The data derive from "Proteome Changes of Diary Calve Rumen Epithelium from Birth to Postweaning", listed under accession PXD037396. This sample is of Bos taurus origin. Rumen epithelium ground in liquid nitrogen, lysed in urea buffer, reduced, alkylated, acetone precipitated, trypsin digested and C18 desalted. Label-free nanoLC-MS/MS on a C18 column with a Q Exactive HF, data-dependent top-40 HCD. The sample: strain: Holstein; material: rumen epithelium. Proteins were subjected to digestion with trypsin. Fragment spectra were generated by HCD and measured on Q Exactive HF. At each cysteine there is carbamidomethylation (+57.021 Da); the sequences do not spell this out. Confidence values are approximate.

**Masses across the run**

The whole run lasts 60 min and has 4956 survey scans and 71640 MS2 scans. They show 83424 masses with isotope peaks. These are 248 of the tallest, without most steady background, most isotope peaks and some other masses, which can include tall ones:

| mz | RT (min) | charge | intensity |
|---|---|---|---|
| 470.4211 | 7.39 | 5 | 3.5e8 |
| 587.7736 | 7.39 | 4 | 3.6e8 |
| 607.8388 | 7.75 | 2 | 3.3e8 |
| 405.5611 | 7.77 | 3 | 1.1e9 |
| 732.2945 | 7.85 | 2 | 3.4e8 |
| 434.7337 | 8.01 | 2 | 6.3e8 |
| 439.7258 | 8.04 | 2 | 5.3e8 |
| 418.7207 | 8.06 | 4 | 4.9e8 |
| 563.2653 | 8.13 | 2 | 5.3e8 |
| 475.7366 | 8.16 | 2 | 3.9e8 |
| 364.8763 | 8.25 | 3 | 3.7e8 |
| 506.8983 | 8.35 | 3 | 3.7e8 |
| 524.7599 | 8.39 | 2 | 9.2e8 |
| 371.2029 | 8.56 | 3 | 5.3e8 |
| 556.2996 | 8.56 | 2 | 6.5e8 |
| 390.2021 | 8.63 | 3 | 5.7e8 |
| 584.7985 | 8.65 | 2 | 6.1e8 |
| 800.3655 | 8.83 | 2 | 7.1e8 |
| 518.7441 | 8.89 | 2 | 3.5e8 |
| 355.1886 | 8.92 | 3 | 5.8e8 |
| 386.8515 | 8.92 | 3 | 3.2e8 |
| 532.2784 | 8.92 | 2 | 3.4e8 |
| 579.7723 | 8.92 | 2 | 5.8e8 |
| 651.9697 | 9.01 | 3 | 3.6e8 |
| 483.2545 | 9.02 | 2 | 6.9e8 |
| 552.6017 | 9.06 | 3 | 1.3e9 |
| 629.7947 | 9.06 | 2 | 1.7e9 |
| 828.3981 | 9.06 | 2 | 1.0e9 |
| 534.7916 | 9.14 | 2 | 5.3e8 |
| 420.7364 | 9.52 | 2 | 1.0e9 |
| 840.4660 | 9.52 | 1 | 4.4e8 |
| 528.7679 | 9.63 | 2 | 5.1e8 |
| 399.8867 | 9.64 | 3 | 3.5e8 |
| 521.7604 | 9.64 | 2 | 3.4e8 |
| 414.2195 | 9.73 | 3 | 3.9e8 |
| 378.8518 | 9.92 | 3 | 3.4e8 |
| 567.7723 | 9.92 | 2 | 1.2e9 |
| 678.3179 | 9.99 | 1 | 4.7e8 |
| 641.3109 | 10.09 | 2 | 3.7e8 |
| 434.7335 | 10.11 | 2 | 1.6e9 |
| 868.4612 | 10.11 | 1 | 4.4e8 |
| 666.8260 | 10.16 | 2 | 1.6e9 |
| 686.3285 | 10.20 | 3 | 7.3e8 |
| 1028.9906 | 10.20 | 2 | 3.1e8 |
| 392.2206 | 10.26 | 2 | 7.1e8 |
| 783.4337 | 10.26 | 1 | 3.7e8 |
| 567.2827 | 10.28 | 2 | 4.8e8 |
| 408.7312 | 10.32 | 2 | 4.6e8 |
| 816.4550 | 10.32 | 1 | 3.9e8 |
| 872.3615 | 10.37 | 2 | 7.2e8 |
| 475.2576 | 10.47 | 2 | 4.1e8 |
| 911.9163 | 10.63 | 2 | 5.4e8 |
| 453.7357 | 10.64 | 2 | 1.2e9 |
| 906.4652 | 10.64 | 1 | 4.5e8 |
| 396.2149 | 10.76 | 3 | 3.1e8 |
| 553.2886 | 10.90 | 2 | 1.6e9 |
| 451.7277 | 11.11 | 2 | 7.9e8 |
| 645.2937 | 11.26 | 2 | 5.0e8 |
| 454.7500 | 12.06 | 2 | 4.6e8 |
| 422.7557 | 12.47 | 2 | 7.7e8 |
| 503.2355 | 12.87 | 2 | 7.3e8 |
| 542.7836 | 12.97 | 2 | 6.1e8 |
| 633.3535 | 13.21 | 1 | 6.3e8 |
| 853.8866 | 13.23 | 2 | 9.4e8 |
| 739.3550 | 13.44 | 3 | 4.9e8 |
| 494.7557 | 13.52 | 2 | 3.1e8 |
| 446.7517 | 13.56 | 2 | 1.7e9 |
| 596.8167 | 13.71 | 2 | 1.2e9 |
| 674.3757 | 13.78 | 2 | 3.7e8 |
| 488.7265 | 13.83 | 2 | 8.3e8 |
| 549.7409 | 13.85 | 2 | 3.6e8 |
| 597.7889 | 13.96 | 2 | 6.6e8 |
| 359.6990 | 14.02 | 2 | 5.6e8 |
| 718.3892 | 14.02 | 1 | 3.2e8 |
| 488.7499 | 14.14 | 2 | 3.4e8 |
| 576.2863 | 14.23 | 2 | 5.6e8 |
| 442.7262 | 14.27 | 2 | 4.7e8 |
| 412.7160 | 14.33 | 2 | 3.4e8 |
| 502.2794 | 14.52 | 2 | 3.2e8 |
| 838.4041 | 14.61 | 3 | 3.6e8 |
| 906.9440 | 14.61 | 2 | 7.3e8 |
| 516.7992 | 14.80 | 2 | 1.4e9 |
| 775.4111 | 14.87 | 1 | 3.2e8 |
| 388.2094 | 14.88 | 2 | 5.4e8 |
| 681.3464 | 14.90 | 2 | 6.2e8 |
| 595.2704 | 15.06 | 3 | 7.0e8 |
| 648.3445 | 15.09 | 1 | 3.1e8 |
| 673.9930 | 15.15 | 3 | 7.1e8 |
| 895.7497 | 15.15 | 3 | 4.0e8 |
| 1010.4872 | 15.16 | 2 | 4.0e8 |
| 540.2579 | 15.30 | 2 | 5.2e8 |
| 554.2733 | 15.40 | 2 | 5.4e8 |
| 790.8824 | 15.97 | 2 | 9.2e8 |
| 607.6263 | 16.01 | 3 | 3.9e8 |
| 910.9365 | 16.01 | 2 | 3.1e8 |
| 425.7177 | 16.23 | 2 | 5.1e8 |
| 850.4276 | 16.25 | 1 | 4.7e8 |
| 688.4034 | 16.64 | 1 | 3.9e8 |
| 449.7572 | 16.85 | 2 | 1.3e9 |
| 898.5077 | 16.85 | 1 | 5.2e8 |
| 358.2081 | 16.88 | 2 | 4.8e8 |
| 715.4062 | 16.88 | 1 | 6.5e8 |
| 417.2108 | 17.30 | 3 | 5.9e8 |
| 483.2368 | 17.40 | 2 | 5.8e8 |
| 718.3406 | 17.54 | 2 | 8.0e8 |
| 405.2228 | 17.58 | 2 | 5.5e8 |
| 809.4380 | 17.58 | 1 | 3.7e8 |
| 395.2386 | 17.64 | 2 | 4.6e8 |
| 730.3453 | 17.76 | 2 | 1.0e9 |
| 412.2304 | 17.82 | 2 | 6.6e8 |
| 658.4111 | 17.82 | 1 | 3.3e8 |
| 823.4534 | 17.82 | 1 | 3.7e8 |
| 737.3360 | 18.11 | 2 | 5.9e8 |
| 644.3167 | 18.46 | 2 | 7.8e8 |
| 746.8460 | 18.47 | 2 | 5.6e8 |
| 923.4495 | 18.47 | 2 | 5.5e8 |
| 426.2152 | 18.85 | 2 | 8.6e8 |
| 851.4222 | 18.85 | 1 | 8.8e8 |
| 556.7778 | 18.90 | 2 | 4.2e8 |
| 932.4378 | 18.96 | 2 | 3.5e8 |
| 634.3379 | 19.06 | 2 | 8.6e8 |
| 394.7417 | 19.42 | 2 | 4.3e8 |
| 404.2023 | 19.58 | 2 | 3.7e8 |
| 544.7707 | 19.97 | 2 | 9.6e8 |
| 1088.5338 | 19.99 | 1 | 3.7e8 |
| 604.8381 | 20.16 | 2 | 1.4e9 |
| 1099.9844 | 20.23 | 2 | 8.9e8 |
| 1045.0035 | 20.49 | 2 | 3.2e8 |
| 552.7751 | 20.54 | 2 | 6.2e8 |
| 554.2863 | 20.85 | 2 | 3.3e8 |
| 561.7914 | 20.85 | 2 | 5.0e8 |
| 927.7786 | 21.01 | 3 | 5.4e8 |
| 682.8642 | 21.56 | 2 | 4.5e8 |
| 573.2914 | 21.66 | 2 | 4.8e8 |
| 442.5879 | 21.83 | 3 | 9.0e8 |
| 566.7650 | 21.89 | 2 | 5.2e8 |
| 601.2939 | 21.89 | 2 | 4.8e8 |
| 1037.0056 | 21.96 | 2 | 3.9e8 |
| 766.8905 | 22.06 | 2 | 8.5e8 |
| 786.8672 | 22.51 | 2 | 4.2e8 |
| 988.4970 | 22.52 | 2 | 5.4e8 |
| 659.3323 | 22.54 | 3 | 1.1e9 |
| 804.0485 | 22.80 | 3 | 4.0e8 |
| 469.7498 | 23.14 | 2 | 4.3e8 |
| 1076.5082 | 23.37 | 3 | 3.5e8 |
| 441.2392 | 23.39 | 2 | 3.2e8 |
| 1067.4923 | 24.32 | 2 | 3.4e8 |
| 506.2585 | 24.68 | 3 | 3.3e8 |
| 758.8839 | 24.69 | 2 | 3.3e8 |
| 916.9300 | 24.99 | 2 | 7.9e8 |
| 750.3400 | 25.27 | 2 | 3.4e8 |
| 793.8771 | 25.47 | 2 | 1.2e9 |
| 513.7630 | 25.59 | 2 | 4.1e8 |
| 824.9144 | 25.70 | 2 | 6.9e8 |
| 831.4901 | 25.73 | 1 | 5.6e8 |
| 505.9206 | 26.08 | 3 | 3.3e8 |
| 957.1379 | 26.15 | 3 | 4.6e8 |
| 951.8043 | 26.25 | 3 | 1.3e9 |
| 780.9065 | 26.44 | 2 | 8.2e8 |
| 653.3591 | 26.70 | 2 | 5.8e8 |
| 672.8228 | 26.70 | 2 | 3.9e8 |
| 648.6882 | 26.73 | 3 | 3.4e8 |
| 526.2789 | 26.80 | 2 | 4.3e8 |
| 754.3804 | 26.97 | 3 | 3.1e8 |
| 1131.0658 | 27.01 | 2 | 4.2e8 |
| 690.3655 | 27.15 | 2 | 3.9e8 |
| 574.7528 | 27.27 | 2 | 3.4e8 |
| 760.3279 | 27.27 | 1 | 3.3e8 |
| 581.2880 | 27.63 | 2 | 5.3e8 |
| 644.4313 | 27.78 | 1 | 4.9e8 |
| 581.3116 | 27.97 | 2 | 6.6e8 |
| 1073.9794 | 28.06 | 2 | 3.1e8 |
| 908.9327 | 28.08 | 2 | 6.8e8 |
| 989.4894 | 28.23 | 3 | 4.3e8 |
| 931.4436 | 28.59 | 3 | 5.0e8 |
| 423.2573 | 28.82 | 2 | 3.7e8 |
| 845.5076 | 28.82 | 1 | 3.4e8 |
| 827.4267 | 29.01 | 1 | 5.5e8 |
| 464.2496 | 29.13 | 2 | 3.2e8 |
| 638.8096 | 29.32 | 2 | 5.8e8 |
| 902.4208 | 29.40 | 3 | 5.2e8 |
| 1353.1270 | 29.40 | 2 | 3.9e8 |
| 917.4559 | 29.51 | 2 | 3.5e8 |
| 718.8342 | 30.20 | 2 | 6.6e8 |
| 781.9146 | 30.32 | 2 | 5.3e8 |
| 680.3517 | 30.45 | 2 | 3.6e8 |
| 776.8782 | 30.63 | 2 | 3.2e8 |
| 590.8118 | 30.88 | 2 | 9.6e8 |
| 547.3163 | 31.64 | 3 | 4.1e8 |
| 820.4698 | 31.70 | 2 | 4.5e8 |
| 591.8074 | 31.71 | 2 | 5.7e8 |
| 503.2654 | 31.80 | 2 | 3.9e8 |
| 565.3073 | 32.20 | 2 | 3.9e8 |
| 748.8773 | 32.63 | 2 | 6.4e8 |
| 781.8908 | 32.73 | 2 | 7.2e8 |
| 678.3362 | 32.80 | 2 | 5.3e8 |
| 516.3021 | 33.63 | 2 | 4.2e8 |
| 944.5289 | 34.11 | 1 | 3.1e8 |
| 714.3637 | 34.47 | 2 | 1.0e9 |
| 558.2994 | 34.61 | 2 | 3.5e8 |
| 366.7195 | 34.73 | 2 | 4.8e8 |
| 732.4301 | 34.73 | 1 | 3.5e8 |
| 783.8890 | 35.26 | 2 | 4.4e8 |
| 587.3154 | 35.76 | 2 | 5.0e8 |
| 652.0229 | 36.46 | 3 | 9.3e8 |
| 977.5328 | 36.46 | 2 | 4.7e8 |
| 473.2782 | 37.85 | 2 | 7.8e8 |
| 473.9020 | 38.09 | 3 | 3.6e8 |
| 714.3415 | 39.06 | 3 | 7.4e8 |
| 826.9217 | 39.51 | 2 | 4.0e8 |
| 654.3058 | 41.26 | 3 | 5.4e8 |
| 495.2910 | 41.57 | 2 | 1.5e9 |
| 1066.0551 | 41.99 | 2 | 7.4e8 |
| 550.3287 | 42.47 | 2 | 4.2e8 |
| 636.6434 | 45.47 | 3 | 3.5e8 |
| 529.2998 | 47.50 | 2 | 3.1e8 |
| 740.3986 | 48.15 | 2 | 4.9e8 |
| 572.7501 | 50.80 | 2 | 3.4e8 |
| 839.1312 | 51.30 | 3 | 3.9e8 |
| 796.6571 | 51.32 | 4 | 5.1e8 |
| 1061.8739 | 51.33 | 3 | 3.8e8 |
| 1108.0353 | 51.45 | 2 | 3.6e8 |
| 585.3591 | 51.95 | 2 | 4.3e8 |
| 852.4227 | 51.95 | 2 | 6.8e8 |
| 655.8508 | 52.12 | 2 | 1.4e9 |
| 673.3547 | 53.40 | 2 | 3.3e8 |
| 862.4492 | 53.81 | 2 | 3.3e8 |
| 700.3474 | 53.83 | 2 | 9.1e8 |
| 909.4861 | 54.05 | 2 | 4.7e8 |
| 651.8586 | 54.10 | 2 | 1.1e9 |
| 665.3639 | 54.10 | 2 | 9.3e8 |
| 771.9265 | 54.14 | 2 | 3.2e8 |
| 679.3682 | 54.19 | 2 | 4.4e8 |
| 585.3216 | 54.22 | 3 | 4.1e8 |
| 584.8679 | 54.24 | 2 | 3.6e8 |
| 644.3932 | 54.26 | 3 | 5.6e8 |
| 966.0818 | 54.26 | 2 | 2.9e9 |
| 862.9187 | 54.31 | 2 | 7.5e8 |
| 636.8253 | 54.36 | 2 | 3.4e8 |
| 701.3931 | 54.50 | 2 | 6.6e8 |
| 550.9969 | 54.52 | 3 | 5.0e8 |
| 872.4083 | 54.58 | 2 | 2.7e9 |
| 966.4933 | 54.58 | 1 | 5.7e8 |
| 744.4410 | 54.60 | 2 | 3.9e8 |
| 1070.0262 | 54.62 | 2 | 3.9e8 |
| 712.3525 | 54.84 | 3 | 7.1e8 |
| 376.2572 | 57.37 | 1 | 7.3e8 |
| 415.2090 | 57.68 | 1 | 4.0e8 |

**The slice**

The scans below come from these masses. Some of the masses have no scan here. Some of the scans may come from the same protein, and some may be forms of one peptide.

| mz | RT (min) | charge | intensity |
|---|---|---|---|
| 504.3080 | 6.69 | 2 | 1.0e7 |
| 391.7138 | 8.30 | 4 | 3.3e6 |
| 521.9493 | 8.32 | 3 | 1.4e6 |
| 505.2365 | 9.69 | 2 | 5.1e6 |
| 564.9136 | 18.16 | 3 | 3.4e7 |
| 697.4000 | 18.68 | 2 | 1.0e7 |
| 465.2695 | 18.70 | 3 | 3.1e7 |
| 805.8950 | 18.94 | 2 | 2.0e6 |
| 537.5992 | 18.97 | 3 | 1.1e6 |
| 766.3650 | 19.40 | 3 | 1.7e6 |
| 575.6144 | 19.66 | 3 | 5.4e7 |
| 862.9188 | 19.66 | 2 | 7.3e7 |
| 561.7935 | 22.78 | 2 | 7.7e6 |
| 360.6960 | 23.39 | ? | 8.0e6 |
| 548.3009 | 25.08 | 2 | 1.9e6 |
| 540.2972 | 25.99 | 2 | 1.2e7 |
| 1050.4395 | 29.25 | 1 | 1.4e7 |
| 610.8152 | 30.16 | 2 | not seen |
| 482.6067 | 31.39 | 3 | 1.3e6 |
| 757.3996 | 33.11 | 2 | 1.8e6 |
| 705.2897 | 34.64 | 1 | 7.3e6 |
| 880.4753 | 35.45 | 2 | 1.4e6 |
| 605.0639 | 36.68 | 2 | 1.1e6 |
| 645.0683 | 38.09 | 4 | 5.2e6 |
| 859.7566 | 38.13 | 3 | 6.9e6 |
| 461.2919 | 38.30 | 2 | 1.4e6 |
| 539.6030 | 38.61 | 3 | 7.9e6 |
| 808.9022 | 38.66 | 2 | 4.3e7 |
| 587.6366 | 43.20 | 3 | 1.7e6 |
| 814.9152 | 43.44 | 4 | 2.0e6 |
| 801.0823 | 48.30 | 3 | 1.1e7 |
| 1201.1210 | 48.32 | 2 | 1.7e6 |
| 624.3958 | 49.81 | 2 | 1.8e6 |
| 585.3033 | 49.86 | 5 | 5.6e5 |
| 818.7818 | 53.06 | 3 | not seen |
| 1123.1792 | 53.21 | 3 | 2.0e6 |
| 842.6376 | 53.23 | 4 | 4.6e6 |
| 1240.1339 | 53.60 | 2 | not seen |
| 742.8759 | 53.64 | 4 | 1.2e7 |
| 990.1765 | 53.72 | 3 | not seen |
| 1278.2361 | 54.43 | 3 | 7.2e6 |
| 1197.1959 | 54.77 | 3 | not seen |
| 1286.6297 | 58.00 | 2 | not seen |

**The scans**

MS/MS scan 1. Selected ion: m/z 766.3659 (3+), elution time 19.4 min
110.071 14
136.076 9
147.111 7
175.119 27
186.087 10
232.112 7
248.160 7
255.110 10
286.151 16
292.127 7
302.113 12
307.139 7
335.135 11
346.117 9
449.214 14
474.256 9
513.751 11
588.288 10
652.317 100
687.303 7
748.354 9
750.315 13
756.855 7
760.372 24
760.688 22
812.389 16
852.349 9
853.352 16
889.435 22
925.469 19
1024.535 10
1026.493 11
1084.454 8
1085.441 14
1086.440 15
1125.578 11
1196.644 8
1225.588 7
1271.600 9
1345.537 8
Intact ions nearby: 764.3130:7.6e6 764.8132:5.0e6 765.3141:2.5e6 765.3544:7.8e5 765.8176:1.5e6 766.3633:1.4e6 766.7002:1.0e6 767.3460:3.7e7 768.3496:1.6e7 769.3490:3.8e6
Peak annotations:
* 175.119 = y1
* 889.435 = y7
* 1026.493 = y8
* 513.751 = y8++
* 1225.588 = y11
* 687.303 = b6
* 1271.600 = b13
* 760.688 = p-NH3+++
* 110.071 = H immonium
Hits:
1) QSAERN[Deamidated]SNLAGAAHEELQQSR [75%]
2) Q[Deamidated]SAERNSNLAGAAHEELQQSR [5%]
3) QSAERNSN[Deamidated]LAGAAHEELQQSR [5%]
4) other [15%]
The site of the modification is ambiguous.

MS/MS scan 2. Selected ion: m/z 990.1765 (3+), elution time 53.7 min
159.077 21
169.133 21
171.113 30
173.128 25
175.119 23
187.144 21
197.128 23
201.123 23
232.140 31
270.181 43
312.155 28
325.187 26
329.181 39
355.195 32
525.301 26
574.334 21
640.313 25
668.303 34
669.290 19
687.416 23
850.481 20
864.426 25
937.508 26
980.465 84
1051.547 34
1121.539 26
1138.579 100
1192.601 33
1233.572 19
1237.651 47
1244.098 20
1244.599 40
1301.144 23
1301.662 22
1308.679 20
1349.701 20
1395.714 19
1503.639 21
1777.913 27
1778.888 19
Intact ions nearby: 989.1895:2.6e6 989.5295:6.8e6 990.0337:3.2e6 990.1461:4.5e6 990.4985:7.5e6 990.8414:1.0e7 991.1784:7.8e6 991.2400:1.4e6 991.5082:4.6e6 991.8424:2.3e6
Peak annotations:
* 175.119 = y1
* 1244.098 = y23++
* 171.113 = b2
* 270.181 = b3
* 1244.599 = y23++ isotope
Hits:
1) VAVVLSGCGVYDGTELHEASSILVHLSR [60%]
2) other [40%]

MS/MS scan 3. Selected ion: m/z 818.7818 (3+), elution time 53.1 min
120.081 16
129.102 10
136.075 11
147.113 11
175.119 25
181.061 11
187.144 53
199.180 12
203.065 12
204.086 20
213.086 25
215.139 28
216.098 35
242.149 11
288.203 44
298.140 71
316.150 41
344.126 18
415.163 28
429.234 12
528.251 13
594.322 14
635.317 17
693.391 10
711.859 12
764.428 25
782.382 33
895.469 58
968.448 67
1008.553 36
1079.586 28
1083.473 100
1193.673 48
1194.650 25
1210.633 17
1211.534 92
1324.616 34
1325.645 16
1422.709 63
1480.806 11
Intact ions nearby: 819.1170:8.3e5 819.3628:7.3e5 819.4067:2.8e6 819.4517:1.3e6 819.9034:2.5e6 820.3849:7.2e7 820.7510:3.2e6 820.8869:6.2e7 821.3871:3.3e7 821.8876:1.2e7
Peak annotations:
* 175.119 = y1
* 288.203 = y2
* 1193.673 = y11
* 1480.806 = y14
* 215.139 = b2
* 1079.586 = y10-NH3
* 187.144 = a2
* 242.149 = int GAL
* 120.081 = F immonium
Hits:
1) TIIGSFNGALSTVPVHDLGSTVIR [60%]
2) other [40%]

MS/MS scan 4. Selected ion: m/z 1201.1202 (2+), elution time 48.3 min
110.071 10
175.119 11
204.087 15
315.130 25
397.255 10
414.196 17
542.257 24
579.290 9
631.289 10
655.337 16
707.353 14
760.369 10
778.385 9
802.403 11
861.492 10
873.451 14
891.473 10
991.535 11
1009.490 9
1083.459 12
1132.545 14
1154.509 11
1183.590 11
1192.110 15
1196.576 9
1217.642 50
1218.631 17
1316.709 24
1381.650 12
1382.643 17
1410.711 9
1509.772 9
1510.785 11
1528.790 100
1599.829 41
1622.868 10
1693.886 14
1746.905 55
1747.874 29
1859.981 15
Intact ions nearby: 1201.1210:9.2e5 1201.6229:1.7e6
Peak annotations:
* 397.255 = y3
* 861.492 = y7
* 1217.642 = y10
* 1316.709 = y11
* 1528.790 = y13
* 1599.829 = y14
* 1746.905 = y15
* 1859.981 = y16
* 315.130 = b4
* 414.196 = b5
* 542.257 = b6
* 655.337 = b7
* 802.403 = b8
* 873.451 = b9
* 1510.785 = y13-H2O
* 1192.110 = p-H2O++
* 110.071 = H immonium
Hits:
1) GGAEVQIFAPDVPQMHVIDHIK [90%]

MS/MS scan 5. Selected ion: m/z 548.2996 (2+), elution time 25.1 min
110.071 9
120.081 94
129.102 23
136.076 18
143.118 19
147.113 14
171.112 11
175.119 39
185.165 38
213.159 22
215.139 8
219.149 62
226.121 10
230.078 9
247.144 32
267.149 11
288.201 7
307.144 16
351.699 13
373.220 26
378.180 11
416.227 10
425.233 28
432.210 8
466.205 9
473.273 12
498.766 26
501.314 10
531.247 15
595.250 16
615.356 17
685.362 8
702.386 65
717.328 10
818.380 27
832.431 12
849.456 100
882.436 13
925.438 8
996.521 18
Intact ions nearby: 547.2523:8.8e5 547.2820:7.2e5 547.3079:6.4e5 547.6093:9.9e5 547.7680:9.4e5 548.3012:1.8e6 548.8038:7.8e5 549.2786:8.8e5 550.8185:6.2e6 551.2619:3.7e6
Peak annotations:
* 175.119 = y1
* 373.220 = y3
* 501.314 = y4
* 615.356 = y5
* 702.386 = y6
* 351.699 = y6++
* 849.456 = y7
* 425.233 = y7++
* 996.521 = y8
* 498.766 = y8++
* 247.144 = b2
* 685.362 = y6-NH3
* 832.431 = y7-NH3
* 416.227 = y7-H2O++
* 219.149 = a2
* 120.081 = F immonium
Hits:
1) VFFSNKPTR [99%]

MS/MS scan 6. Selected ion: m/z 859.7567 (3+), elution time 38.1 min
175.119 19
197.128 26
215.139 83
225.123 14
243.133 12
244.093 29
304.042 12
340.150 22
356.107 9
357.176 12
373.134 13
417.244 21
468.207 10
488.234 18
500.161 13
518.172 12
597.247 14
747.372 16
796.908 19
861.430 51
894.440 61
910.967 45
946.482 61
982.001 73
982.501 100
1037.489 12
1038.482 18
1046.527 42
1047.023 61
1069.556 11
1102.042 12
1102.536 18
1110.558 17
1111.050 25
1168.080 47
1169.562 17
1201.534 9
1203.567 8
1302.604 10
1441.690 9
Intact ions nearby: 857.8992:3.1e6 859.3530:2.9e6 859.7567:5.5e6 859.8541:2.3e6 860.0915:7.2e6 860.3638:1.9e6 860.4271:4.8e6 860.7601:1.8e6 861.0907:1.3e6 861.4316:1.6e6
Peak annotations:
* 175.119 = y1
* 417.244 = y3
* 894.440 = y7
* 747.372 = y12++
* 796.908 = y13++
* 861.430 = y14++
* 910.967 = y15++
* 946.482 = y16++
* 982.001 = y17++
* 1046.527 = y18++
* 1110.558 = y19++
* 243.133 = b2
* 1102.042 = y19-NH3++
* 225.123 = b2-H2O
* 340.150 = b3-H2O
* 468.207 = b4-H2O
* 597.247 = b5-H2O
* 215.139 = a2
* 244.093 = int DQ
* 357.176 = int IDQ
* 373.134 = int DQE
* 982.501 = y17++ isotope
* 1047.023 = y18++ isotope
* 1102.536 = y19-NH3++ isotope
* 1111.050 = y19++ isotope
Hits:
1) EIDQEAAVEVSQLRDPQHDLER [99%]

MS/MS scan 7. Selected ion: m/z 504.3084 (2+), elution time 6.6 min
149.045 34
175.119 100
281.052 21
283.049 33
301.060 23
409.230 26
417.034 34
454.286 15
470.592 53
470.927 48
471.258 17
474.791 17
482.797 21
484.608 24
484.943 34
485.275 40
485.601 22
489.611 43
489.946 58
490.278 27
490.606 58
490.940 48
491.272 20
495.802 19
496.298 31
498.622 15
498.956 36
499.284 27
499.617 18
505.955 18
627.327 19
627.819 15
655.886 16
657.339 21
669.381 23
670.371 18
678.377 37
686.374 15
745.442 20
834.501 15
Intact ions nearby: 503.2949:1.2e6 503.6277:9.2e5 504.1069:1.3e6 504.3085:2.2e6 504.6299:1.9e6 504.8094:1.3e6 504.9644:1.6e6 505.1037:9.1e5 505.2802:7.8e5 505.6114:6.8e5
Peak annotations: no ion series assigned
Hits: unknown

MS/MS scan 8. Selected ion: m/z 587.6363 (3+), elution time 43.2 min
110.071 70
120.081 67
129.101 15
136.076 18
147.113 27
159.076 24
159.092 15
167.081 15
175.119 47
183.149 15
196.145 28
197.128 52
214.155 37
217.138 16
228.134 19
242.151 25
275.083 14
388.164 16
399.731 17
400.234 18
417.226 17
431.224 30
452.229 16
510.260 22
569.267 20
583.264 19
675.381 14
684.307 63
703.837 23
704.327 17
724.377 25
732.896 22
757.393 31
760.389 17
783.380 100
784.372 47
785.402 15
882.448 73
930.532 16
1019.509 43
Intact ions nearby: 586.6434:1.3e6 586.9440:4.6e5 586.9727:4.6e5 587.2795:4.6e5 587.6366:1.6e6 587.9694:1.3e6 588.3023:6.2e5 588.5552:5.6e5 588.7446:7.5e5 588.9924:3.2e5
Peak annotations:
* 175.119 = y1
* 452.229 = y3
* 583.264 = y4
* 684.307 = y5
* 783.380 = y6
* 882.448 = y7
* 1019.509 = y8
* 510.260 = y8++
* 703.837 = y11++
* 760.389 = y12++
* 242.151 = b2
* 724.377 = b6-H2O
* 431.224 = b7-H2O++
* 214.155 = a2
* 228.134 = int LN
* 275.083 = int NC
* 388.164 = int LNC
* 110.071 = H immonium
* 136.076 = Y immonium
Hits:
1) QLLNCLHVVTMYNR [99%]

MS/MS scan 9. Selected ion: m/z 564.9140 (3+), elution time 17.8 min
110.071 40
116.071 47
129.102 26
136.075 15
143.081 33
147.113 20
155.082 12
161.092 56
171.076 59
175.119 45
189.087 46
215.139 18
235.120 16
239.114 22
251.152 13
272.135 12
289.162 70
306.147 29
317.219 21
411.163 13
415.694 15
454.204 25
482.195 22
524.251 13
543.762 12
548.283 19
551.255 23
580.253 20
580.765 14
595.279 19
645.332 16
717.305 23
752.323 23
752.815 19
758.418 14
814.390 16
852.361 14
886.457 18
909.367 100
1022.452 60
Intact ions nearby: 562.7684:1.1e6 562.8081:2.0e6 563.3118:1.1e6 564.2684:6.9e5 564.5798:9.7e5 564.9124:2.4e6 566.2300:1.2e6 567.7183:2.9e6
Peak annotations: no ion series assigned
Hits: unknown

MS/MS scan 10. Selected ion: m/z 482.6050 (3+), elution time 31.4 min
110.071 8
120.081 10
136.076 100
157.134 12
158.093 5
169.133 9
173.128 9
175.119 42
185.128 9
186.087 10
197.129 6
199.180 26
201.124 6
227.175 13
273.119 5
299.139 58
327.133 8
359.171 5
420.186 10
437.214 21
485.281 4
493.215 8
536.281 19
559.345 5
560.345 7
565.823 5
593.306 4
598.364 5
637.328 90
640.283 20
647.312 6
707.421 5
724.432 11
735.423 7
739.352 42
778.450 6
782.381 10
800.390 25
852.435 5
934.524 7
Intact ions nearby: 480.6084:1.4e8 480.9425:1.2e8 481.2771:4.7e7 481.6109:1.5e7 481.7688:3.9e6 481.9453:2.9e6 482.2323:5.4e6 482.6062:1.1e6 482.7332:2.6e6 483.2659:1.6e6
Peak annotations:
* 175.119 = y1
* 485.281 = y4
* 598.364 = y5
* 735.423 = y6
* 934.524 = y8
* 565.823 = y10++
* 185.128 = b2
* 158.093 = y1-NH3
* 157.134 = a2
* 110.071 = H immonium
Hits:
1) ALMPVAQHLNPVR [99%]

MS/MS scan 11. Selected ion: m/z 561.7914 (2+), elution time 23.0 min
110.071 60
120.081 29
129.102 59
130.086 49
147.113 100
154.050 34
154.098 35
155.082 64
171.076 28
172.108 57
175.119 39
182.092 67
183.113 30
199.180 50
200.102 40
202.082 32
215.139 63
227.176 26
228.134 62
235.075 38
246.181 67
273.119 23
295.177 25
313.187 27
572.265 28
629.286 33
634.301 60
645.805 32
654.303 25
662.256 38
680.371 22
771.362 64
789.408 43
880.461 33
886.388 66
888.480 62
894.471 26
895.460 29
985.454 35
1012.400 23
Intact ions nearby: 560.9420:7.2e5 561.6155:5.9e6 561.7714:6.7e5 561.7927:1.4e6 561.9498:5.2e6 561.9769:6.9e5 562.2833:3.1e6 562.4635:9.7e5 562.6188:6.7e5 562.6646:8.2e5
Peak annotations:
* 147.113 = y1
* 880.461 = y9
* 129.102 = y1-H2O
* 130.086 = y1-NH3
* 215.139 = a2
* 120.081 = F immonium
Hits:
1) ELSANTAAFAK [60%]
2) other [40%]
Further peaks fit a co-eluting peptide: QALLNSAVDHGSDEVK/3 at m/z 561.62, with b2 200.102, y2 246.181, b3 313.187, y6 634.301, y7 771.362, y8 886.388, y9 985.454

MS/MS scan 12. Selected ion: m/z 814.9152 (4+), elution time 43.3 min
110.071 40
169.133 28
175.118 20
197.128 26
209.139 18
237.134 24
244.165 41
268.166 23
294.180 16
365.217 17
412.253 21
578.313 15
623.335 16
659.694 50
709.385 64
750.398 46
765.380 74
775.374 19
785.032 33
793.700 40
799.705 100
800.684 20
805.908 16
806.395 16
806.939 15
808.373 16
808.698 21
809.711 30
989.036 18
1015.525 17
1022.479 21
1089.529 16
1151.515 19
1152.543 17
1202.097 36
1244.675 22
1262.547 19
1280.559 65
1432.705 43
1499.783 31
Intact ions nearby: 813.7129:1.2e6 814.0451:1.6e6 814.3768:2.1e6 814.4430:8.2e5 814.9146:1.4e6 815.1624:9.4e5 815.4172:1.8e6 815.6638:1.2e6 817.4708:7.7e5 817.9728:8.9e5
Peak annotations:
* 244.165 = y2
* 412.253 = y4
* 709.385 = y7
* 1244.675 = y12
* 1499.783 = y15
* 750.398 = y15++
* 806.939 = y16++
* 989.036 = y20++
* 659.694 = y20+++
* 1022.479 = b9
* 1151.515 = b10
* 1280.559 = b11
* 1262.547 = b11-H2O
* 268.166 = int PVA
* 294.180 = int PPV
* 365.217 = int PPVA
* 110.071 = H immonium
Hits:
1) ELLHVGDEEEEPPVALPSAPSTHLPAEPAPK [90%]

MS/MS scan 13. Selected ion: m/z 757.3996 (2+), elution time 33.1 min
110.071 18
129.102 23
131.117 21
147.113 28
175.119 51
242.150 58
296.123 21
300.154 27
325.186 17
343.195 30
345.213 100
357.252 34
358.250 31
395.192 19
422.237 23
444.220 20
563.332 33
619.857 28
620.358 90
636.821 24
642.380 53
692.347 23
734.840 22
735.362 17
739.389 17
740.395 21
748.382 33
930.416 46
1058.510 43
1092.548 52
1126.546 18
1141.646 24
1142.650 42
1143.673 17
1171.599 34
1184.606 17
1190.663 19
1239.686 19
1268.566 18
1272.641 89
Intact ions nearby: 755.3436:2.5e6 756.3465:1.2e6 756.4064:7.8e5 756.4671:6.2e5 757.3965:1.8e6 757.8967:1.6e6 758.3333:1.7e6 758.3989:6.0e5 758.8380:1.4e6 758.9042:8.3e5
Peak annotations:
* 147.113 = y1
* 422.237 = y3
* 930.416 = y7
* 1058.510 = y8
* 1171.599 = y9
* 1272.641 = y10
* 636.821 = y10++
* 242.150 = b2
* 343.195 = b3
* 1092.548 = b9
* 129.102 = y1-H2O
* 692.347 = y11-NH3++
* 325.186 = b3-H2O
* 748.382 = p-H2O++
Hits:
1) LQTLKEELDFQK and a sodium ion in place of a proton (+21.982 Da), position not fixed by the fragments [90%]

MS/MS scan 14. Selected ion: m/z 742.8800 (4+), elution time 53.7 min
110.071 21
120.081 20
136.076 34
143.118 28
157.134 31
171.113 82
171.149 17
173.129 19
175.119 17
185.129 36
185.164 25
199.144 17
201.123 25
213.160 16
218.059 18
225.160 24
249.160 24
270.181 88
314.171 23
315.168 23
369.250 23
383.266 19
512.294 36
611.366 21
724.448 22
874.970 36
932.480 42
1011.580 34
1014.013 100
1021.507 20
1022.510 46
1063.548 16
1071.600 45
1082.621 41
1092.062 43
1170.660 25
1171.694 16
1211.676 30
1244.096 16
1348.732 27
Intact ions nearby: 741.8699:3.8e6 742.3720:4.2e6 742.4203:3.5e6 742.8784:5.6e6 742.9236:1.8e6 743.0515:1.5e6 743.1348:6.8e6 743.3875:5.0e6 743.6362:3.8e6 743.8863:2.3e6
Peak annotations:
* 175.119 = y1
* 512.294 = y4
* 611.366 = y5
* 724.448 = y6
* 1211.676 = y11
* 1348.732 = y12
* 874.970 = y16++
* 932.480 = y17++
* 1014.013 = y18++
* 1063.548 = y19++
* 1092.062 = y20++
* 1244.096 = y23++
* 171.113 = b2
* 270.181 = b3
* 369.250 = b4
* 143.118 = a2
* 171.149 = int VV-CO
* 173.129 = int LS-CO
* 185.164 = int VL-CO
* 199.144 = int VV
* 201.123 = int LS
* 213.160 = int VL
* 218.059 = int GC
* 383.266 = int AVVL
* 110.071 = H immonium
* 136.076 = Y immonium
Hits:
1) VAVVLSGCGVYDGTELHEASSILVHLSR [99%]

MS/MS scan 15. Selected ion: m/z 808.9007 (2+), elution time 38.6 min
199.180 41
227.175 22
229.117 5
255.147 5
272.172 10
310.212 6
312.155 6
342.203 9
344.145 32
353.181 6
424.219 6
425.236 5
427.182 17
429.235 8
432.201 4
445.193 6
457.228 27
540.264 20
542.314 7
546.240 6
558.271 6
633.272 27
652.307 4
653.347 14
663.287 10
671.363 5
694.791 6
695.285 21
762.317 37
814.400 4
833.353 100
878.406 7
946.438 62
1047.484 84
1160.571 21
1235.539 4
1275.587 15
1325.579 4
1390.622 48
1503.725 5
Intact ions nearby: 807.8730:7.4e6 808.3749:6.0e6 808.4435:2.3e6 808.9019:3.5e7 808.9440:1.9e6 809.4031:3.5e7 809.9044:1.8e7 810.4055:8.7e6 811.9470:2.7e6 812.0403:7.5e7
Peak annotations:
* 272.172 = y2
* 432.201 = y3
* 546.240 = y4
* 633.272 = y5
* 762.317 = y6
* 833.353 = y7
* 946.438 = y8
* 1047.484 = y9
* 1160.571 = y10
* 1275.587 = y11
* 1390.622 = y12
* 227.175 = b2
* 342.203 = b3
* 457.228 = b4
* 671.363 = b6
* 255.147 = y2-NH3
* 653.347 = b6-H2O
* 199.180 = a2
* 429.235 = a4
* 229.117 = int LD
* 344.145 = int LDD
* 445.193 = int DDLT
Hits:
1) ILDDLTIAESNCPR [99%]

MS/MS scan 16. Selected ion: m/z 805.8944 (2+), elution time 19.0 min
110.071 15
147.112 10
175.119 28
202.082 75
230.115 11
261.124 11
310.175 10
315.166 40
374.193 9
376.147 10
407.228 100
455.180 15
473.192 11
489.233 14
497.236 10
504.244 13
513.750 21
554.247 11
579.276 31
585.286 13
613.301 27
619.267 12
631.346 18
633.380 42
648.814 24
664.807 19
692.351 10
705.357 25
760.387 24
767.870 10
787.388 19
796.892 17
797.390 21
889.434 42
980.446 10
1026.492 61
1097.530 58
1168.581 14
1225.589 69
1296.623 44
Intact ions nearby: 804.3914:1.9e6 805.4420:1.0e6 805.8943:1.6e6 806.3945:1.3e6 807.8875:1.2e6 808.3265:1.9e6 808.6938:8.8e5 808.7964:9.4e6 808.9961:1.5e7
Peak annotations:
* 175.119 = y1
* 631.346 = y5
* 760.387 = y6
* 889.434 = y7
* 1026.492 = y8
* 513.750 = y8++
* 1097.530 = y9
* 1225.589 = y11
* 613.301 = y11++
* 1296.623 = y12
* 648.814 = y12++
* 705.357 = y13++
* 202.082 = b2
* 315.166 = b3
* 980.446 = b10
* 497.236 = b6-NH3
* 796.892 = p-H2O++
* 797.390 = p-NH3++
* 110.071 = H immonium
Hits:
1) SNLAGAAHEELQQSR [99%]

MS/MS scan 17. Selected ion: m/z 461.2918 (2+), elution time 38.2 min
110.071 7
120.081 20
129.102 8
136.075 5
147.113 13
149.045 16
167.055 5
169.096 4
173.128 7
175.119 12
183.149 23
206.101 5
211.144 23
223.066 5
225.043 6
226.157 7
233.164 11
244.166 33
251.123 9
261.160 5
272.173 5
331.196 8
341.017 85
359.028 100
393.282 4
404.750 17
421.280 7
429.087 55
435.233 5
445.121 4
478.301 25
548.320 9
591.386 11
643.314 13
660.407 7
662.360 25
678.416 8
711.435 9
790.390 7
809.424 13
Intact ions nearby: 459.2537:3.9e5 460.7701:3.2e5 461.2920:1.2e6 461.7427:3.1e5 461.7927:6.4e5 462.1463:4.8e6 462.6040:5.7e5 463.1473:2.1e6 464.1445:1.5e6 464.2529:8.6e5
Peak annotations:
* 147.113 = y1
* 244.166 = y2
* 711.435 = y6
* 404.750 = y7++
* 211.144 = b2
* 421.280 = b4
* 678.416 = b6
* 129.102 = y1-H2O
* 660.407 = b6-H2O
* 331.196 = b6-NH3++
* 183.149 = a2
Hits:
1) LPPIKEPK [75%]
2) other [25%]

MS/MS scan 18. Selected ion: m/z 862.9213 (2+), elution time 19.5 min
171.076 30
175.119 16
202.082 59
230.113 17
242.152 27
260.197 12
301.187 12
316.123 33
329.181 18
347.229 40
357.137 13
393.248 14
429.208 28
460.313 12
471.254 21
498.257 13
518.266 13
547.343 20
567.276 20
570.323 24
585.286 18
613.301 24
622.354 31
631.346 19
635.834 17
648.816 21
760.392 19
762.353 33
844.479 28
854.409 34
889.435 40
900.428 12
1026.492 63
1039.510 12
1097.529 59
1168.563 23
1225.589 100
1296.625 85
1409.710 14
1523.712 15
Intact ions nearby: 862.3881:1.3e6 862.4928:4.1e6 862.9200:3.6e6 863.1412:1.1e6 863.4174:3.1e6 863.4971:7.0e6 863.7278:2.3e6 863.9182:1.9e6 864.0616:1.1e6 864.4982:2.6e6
Against scan 16, this peptide measures about 114.05 Da heavier. Recurring here: that scan's y6, y7, y8, y9, y11, y11++, y12 and y12++. Moved by the same mass: scan 16's b3 to 429.208 (b4 here).
Peak annotations:
* 175.119 = y1
* 518.266 = y4
* 631.346 = y5
* 760.392 = y6
* 889.435 = y7
* 1026.492 = y8
* 1097.529 = y9
* 1168.563 = y10
* 1225.589 = y11
* 613.301 = y11++
* 1296.625 = y12
* 648.816 = y12++
* 1409.710 = y13
* 202.082 = b2
* 316.123 = b3
* 429.208 = b4
* 854.409 = p-NH3++
Hits:
1) NSNLAGAAHEELQQSR [99%]

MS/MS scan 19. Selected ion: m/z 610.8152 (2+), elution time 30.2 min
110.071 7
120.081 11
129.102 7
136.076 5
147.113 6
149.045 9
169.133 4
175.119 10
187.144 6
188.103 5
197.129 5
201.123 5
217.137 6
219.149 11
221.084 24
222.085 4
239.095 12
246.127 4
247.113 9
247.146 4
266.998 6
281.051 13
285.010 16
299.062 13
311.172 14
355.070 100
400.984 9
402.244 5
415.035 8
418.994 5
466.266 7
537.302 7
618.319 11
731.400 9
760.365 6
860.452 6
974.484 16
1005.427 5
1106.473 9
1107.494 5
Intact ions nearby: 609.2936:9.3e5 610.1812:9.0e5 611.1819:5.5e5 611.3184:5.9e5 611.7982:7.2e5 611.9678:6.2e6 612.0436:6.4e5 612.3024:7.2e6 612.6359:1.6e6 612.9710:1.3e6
Peak annotations:
* 175.119 = y1
* 402.244 = y3
* 618.319 = y5
* 731.400 = y6
* 860.452 = y7
* 974.484 = y8
* 247.146 = b2
* 219.149 = a2
* 120.081 = F immonium
Hits:
1) VFNELTDVQR [99%]

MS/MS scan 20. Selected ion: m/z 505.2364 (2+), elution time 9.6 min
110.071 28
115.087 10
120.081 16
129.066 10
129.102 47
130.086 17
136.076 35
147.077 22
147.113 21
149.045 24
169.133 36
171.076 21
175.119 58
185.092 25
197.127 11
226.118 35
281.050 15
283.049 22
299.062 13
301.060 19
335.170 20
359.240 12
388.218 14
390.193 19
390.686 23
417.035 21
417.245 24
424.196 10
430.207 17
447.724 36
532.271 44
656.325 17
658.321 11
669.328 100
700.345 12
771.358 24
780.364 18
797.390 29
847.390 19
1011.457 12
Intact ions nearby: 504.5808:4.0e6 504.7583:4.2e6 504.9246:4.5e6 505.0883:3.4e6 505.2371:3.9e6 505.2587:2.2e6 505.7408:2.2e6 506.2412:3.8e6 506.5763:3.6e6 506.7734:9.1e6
Peak annotations:
* 175.119 = y1
* 417.245 = y3
* 532.271 = y4
* 669.328 = y5
* 335.170 = y5++
* 797.390 = y6
* 447.724 = y7++
* 780.364 = y6-NH3
* 390.193 = y6-H2O++
* 390.686 = y6-NH3++
* 185.092 = a2
* 226.118 = int PQ
* 110.071 = H immonium
Hits:
1) DPQHDLER [99%]

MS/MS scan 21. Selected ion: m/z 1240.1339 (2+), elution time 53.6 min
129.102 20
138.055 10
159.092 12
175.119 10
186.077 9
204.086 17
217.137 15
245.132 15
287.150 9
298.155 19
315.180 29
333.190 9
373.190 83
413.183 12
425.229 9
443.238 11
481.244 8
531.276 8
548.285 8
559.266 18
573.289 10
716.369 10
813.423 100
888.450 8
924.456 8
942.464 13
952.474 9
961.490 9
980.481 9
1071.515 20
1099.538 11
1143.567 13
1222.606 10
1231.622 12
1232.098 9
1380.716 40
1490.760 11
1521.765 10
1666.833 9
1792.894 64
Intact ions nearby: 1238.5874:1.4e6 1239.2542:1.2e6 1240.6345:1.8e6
Peak annotations:
* 333.190 = y2
* 548.285 = y4
* 716.369 = y6
* 813.423 = y7
* 942.464 = y8
* 1071.515 = y9
* 1380.716 = y12
* 1792.894 = y15
* 245.132 = b2
* 373.190 = b3
* 559.266 = b4
* 1099.538 = b8
* 1666.833 = b13
* 129.102 = y1-H2O
* 315.180 = y2-H2O
* 443.238 = y3-H2O
* 924.456 = y8-H2O
* 888.450 = y15-NH3++
* 952.474 = b7-H2O
* 217.137 = a2
* 531.276 = a4
* 1231.622 = p-NH3++
* 413.183 = int PWE
* 159.092 = W immonium
Hits:
1) MIQWKPWEPLVEEPPASQWK [99%]

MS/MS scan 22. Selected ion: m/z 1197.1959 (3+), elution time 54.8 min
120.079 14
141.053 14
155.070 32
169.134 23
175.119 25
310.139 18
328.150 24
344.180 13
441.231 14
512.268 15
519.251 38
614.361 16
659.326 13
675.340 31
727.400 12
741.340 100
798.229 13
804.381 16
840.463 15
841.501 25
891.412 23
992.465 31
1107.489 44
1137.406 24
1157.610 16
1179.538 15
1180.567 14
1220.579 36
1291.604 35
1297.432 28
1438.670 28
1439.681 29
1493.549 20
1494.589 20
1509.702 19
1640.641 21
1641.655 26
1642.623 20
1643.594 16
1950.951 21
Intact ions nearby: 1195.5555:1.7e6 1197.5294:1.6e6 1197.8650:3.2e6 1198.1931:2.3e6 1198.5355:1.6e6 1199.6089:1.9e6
Peak annotations:
* 175.119 = y1
* 519.251 = y4
* 675.340 = y6
* 804.381 = y7
* 891.412 = y8
* 992.465 = y9
* 1107.489 = y10
* 1220.579 = y11
* 1291.604 = y12
* 1438.670 = y13
* 1509.702 = y14
* 798.229 = b6
* 1137.406 = b9
* 1297.432 = b10
* 1493.549 = b12
* 1640.641 = b13
* 310.139 = int PTE-H2O
* 328.150 = int PTE
* 344.180 = int TEL
* 441.231 = int PTEL
* 512.268 = int PTELA
* 120.079 = F immonium
* 1439.681 = y13 isotope
* 1641.655 = b13 isotope
Hits:
1) CPCCYGPLECPVFPTELAFALDTSEGVTQDR [99%]

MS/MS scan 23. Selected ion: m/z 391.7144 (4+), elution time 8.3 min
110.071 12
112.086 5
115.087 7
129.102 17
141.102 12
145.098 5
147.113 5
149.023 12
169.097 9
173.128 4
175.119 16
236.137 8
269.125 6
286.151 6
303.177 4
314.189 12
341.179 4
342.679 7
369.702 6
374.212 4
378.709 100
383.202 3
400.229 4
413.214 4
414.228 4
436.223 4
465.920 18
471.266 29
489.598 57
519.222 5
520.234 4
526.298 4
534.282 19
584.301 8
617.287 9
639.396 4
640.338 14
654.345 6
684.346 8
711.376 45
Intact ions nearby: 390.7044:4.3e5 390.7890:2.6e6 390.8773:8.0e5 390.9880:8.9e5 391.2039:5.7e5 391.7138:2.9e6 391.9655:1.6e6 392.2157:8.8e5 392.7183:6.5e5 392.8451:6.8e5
Peak annotations:
* 175.119 = y1
* 303.177 = y3
* 374.212 = y4
* 471.266 = y5
* 236.137 = y5++
* 314.189 = y6++
* 378.709 = y7++
* 436.223 = y8++
* 534.282 = y10++
* 465.920 = y13+++
* 489.598 = y14+++
* 169.097 = b2
* 341.179 = b4
* 286.151 = y3-NH3
* 369.702 = y7-H2O++
* 654.345 = y12-NH3++
* 141.102 = a2
* 383.202 = int ERP
* 400.229 = int AATR
* 112.086 = R-NH3 immonium
Hits:
1) PAATRPVDERPAAGR [99%]

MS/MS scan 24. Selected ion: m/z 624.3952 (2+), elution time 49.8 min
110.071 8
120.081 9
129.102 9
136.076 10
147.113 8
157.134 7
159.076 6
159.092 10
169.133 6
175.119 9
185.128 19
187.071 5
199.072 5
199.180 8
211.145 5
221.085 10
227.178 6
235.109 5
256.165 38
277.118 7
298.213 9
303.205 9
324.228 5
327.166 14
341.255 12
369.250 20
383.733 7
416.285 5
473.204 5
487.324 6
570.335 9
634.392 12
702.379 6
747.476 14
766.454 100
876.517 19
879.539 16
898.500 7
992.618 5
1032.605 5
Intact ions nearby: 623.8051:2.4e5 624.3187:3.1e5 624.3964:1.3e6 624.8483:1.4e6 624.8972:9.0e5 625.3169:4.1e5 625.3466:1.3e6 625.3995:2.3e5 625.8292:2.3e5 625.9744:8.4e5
Peak annotations:
* 175.119 = y1
* 570.335 = y6
* 766.454 = y8
* 383.733 = y8++
* 879.539 = y9
* 992.618 = y10
* 185.128 = b2
* 256.165 = b3
* 369.250 = b4
* 157.134 = a2
* 341.255 = a4
* 211.145 = int LP
* 298.213 = int ALL
* 324.228 = int LLP
Hits:
1) LAALLPVGPGALR [99%]
Further peaks fit a co-eluting peptide: ESGVELFAIGVK/2 at m/z 624.85, with y1 147.113, y3 303.205, y4 416.285, y5 487.324, y6 634.392, y7 747.476, y8 876.517, y10 1032.605

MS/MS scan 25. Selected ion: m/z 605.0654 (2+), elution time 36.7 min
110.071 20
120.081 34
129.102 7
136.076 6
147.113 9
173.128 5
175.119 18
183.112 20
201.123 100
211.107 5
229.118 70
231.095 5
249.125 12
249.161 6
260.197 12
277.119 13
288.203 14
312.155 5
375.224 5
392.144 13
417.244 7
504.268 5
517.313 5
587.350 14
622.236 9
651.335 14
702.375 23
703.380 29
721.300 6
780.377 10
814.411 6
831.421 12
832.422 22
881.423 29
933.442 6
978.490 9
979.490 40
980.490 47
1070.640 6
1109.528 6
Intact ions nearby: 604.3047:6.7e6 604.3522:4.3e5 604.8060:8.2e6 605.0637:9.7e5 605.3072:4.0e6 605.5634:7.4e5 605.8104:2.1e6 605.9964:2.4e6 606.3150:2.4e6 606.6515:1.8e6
Peak annotations: no ion series assigned
Hits: unidentified
Several fragments fit a peptide of similar m/z: VEVTEFEDIK/2 at m/z 604.81, with y1 147.113, b2 229.118, y2 260.197, y3 375.224, y4 504.268, y5 651.335, y6 780.377, y7 881.423, y8 980.490, y9 1109.528

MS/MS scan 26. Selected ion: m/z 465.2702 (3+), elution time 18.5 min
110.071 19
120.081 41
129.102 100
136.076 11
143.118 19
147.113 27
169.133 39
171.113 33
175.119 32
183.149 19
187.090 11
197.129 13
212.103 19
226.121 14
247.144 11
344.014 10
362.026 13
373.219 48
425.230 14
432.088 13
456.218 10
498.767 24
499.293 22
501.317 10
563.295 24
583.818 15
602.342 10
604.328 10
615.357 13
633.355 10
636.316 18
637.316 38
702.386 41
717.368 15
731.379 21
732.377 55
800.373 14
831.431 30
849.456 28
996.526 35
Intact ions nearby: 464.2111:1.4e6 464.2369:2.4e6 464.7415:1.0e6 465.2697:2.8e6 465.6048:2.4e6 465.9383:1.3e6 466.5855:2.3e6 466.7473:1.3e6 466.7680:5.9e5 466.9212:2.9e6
Relative to scan 5, this peptide measures about 298.20 Da heavier. Recurring here: that scan's y3, y4, y5, y6, y7, y7++, y8 and y8++.
Peak annotations:
* 175.119 = y1
* 373.219 = y3
* 501.317 = y4
* 615.357 = y5
* 702.386 = y6
* 849.456 = y7
* 425.230 = y7++
* 996.526 = y8
* 498.767 = y8++
* 583.818 = y10++
* 633.355 = y11++
* 120.081 = F immonium
Hits:
1) KVAVFFSNKPTR [99%]

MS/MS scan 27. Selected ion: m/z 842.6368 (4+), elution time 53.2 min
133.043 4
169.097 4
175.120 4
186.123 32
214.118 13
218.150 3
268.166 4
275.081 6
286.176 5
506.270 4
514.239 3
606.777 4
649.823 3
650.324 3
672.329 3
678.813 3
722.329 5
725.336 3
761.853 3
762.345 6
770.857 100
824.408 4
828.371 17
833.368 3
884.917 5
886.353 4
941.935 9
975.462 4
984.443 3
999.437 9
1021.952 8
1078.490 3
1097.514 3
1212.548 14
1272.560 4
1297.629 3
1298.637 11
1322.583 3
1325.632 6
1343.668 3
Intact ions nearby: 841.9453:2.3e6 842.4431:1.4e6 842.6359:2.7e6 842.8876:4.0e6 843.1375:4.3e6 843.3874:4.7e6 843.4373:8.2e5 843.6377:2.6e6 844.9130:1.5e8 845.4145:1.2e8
Peak annotations:
* 175.120 = y1
* 506.270 = y4
* 678.813 = y11++
* 722.329 = y12++
* 770.857 = y13++
* 514.239 = y13+++
* 828.371 = y14++
* 884.917 = y15++
* 941.935 = y16++
* 1021.952 = y17++
* 1078.490 = y18++
* 1272.560 = y21++
* 214.118 = b2
* 725.336 = b6
* 824.408 = b7
* 984.443 = b8
* 1097.514 = b9
* 1212.548 = b10
* 606.777 = b10++
* 1325.632 = b11
* 761.853 = y13-H2O++
* 762.345 = y13-NH3++
* 186.123 = a2
* 1297.629 = a11
* 275.081 = int CN
* 133.043 = C(cam) immonium
Hits:
1) NVLTCHVCLDICNIDPSCGFGSWRPSFR [99%]

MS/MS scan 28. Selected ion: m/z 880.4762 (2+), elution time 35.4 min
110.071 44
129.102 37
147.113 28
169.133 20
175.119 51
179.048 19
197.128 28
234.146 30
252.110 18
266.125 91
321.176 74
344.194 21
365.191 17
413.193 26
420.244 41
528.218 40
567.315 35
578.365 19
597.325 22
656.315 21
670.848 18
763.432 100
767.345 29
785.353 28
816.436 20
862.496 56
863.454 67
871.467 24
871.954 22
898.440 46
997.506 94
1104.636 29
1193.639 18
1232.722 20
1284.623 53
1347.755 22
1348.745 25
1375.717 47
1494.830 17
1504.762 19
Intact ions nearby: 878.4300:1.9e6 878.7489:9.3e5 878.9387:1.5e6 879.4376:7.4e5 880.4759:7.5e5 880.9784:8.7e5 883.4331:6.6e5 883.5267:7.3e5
Peak annotations:
* 147.113 = y1
* 234.146 = y2
* 321.176 = y3
* 420.244 = y4
* 567.315 = y5
* 763.432 = y7
* 862.496 = y8
* 1104.636 = y10
* 1232.722 = y11
* 1347.755 = y12
* 1494.830 = y13
* 816.436 = y14++
* 266.125 = b3
* 413.193 = b4
* 528.218 = b5
* 656.315 = b6
* 785.353 = b7
* 898.440 = b8
* 997.506 = b9
* 1193.639 = b11
* 597.325 = b11++
* 670.848 = b12++
* 129.102 = y1-H2O
* 767.345 = b7-H2O
* 871.467 = p-H2O++
* 871.954 = p-NH3++
* 169.133 = int VP-CO
* 197.128 = int VP
* 344.194 = int PVF
* 110.071 = H immonium
Hits:
1) AGHFDKEIVPVFVSSK [99%]

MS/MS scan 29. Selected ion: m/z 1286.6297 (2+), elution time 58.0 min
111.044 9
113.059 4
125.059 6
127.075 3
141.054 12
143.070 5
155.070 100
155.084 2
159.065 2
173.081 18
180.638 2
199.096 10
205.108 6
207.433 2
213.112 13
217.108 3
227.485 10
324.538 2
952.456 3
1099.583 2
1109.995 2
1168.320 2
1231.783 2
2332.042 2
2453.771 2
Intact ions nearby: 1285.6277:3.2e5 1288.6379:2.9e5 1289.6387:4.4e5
Peak annotations: no ion series assigned
Hits: unidentified

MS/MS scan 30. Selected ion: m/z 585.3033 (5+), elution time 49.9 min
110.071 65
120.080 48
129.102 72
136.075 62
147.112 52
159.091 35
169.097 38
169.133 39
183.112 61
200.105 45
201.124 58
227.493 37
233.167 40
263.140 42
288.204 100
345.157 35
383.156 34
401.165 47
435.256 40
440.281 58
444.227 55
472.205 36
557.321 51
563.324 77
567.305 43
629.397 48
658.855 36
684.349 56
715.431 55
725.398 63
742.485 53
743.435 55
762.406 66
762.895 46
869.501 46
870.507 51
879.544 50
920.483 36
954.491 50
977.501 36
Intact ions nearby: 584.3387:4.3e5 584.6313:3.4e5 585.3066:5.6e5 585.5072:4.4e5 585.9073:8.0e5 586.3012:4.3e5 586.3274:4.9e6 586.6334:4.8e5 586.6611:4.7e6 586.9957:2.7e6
Peak annotations:
* 147.112 = y1
* 954.491 = y8
* 658.855 = y11++
* 977.501 = y17++
* 345.157 = b3
* 444.227 = b4
* 557.321 = b5
* 725.398 = b7
* 129.102 = y1-H2O
* 110.071 = H immonium
* 120.080 = F immonium
* 136.075 = Y immonium
Hits:
1) IACVLPALMDGIQSHPHKPFYTIGEK [90%]

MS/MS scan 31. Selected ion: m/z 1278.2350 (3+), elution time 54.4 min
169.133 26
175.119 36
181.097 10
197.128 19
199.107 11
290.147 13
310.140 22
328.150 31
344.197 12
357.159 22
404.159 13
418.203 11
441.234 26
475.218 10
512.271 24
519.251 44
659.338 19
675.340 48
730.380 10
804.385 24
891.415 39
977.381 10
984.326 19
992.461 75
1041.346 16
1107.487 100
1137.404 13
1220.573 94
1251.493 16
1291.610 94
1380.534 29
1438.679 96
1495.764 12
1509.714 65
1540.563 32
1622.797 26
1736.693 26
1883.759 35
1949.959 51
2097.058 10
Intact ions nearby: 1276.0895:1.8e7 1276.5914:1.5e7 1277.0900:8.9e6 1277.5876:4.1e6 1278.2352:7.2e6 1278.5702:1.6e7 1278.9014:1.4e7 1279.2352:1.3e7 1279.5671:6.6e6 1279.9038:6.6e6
Against scan 22, this peptide measures about 243.12 Da heavier. Shared peaks include scan 22's y7, y8, y9, y10, y11, y12, y13 and y14. Moved by the same mass: that scan's b9 to 1380.534 (b11 here), b10 to 1540.563 (b12 here), b12 to 1736.693 (b14 here), b13 to 1883.759 (b15 here).
Peak annotations:
* 175.119 = y1
* 290.147 = y2
* 418.203 = y3
* 519.251 = y4
* 675.340 = y6
* 804.385 = y7
* 891.415 = y8
* 992.461 = y9
* 1107.487 = y10
* 1220.573 = y11
* 1291.610 = y12
* 1438.679 = y13
* 1509.714 = y14
* 1622.797 = y15
* 404.159 = b3
* 984.326 = b7
* 1251.493 = b10
* 1380.534 = b11
* 1540.563 = b12
* 1736.693 = b14
* 1883.759 = b15
* 169.133 = int PV-CO
* 181.097 = int PT-H2O
* 197.128 = int PV
* 199.107 = int PT
* 310.140 = int PTE-H2O
* 328.150 = int PTE
* 344.197 = int PVF
* 357.159 = int CPV
* 441.234 = int PTEL
* 475.218 = int FPTE
* 512.271 = int PTELA
* 659.338 = int PTELAF
Hits:
1) DKCPCCYGPLECPVFPTELAFALDTSEGVTQDR [99%]

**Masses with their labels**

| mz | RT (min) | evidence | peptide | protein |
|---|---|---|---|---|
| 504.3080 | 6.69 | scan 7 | not assigned | - |
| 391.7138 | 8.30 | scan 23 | PAATRPVDERPAAGR | COL6A3 |
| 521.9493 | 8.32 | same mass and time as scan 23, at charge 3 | PAATRPVDERPAAGR | COL6A3 |
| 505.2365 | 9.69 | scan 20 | DPQHDLER | UQCRFS1 |
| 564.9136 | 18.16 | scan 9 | not assigned | - |
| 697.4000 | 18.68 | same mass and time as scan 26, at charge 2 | KVAVFFSNKPTR | COL6A3 |
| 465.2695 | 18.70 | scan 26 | KVAVFFSNKPTR | COL6A3 |
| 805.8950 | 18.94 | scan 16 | SNLAGAAHEELQQSR | LMNA |
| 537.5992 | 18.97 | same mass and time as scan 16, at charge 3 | SNLAGAAHEELQQSR | LMNA |
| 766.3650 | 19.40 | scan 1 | QSAERN[Deamidated]SNLAGAAHEELQQSR (site uncertain) | LMNA |
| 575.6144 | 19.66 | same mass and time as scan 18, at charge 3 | NSNLAGAAHEELQQSR | LMNA |
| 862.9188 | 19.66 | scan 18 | NSNLAGAAHEELQQSR | LMNA |
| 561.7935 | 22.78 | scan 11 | ELSANTAAFAK (uncertain) | SNX2, if the peptide is right |
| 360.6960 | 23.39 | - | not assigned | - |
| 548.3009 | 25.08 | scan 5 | VFFSNKPTR | COL6A3 |
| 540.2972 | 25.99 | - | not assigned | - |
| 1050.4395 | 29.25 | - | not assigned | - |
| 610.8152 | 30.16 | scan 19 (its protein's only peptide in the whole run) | VFNELTDVQR | TRIM5 (rests on one peptide) |
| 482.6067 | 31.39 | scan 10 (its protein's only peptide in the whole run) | ALMPVAQHLNPVR | ILVBL (rests on one peptide) |
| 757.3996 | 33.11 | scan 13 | LQTLKEELDFQK plus a sodium ion in place of a proton (+21.982 Da), site not determined | LMNA |
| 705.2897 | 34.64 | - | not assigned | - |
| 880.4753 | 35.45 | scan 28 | AGHFDKEIVPVFVSSK | ACAT2 |
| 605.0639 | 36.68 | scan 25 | not assigned | - |
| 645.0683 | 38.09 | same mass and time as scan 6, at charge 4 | EIDQEAAVEVSQLRDPQHDLER | UQCRFS1 |
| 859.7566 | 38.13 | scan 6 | EIDQEAAVEVSQLRDPQHDLER | UQCRFS1 |
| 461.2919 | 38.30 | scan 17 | LPPIKEPK (uncertain) | - |
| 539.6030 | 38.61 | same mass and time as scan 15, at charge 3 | ILDDLTIAESNCPR | COL6A3 |
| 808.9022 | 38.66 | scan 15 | ILDDLTIAESNCPR | COL6A3 |
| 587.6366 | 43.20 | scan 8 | QLLNCLHVVTMYNR | PYGL |
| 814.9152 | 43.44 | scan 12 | ELLHVGDEEEEPPVALPSAPSTHLPAEPAPK | CHMP4A |
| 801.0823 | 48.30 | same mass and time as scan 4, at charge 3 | GGAEVQIFAPDVPQMHVIDHIK | ES1 |
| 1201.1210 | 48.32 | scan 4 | GGAEVQIFAPDVPQMHVIDHIK | ES1 |
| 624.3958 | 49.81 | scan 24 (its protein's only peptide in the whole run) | LAALLPVGPGALR | VWA1 (rests on one peptide) |
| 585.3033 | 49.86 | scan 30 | IACVLPALMDGIQSHPHKPFYTIGEK | C7 |
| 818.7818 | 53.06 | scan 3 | TIIGSFNGALSTVPVHDLGSTVIR (uncertain) | ACAT2, if the peptide is right |
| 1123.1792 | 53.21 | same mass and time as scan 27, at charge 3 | NVLTCHVCLDICNIDPSCGFGSWRPSFR | COL6A3 |
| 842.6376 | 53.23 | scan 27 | NVLTCHVCLDICNIDPSCGFGSWRPSFR | COL6A3 |
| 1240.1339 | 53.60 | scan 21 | MIQWKPWEPLVEEPPASQWK | NDUFA5 |
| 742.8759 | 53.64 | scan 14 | VAVVLSGCGVYDGTELHEASSILVHLSR | ES1 |
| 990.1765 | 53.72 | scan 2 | VAVVLSGCGVYDGTELHEASSILVHLSR (uncertain) | ES1, if the peptide is right |
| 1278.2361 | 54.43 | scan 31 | DKCPCCYGPLECPVFPTELAFALDTSEGVTQDR | COL6A3 |
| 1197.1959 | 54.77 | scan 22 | CPCCYGPLECPVFPTELAFALDTSEGVTQDR | COL6A3 |
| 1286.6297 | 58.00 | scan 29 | not assigned | - |

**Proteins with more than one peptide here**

- Scans 1, 13, 16 and 18: 4 peptides of Prelamin-A/C (LMNA, A0AAA9SIS5). These scans cover residues 197-208 and 276-296 of its 716 residues.
- Scans 4 and 14: 2 peptides of Es1 protein (ES1, Q3T0U3). These scans cover residues 51-100 of its 274 residues. Scan 2 may belong here too.
- Scans 5, 15, 22, 23, 26, 27 and 31: 7 peptides of Collagen type VI alpha 3 chain (COL6A3, A0AAA9TAB4). These scans cover residues 2214-2246, 2257-2270, 2339-2350, 2409-2436 and 2723-2737 of its 3061 residues.
- Scans 6 and 20: 2 peptides of Cytochrome b-c1 complex subunit Rieske, mitochondrial (UQCRFS1, P13272). These scans cover residues 183-204 of its 274 residues.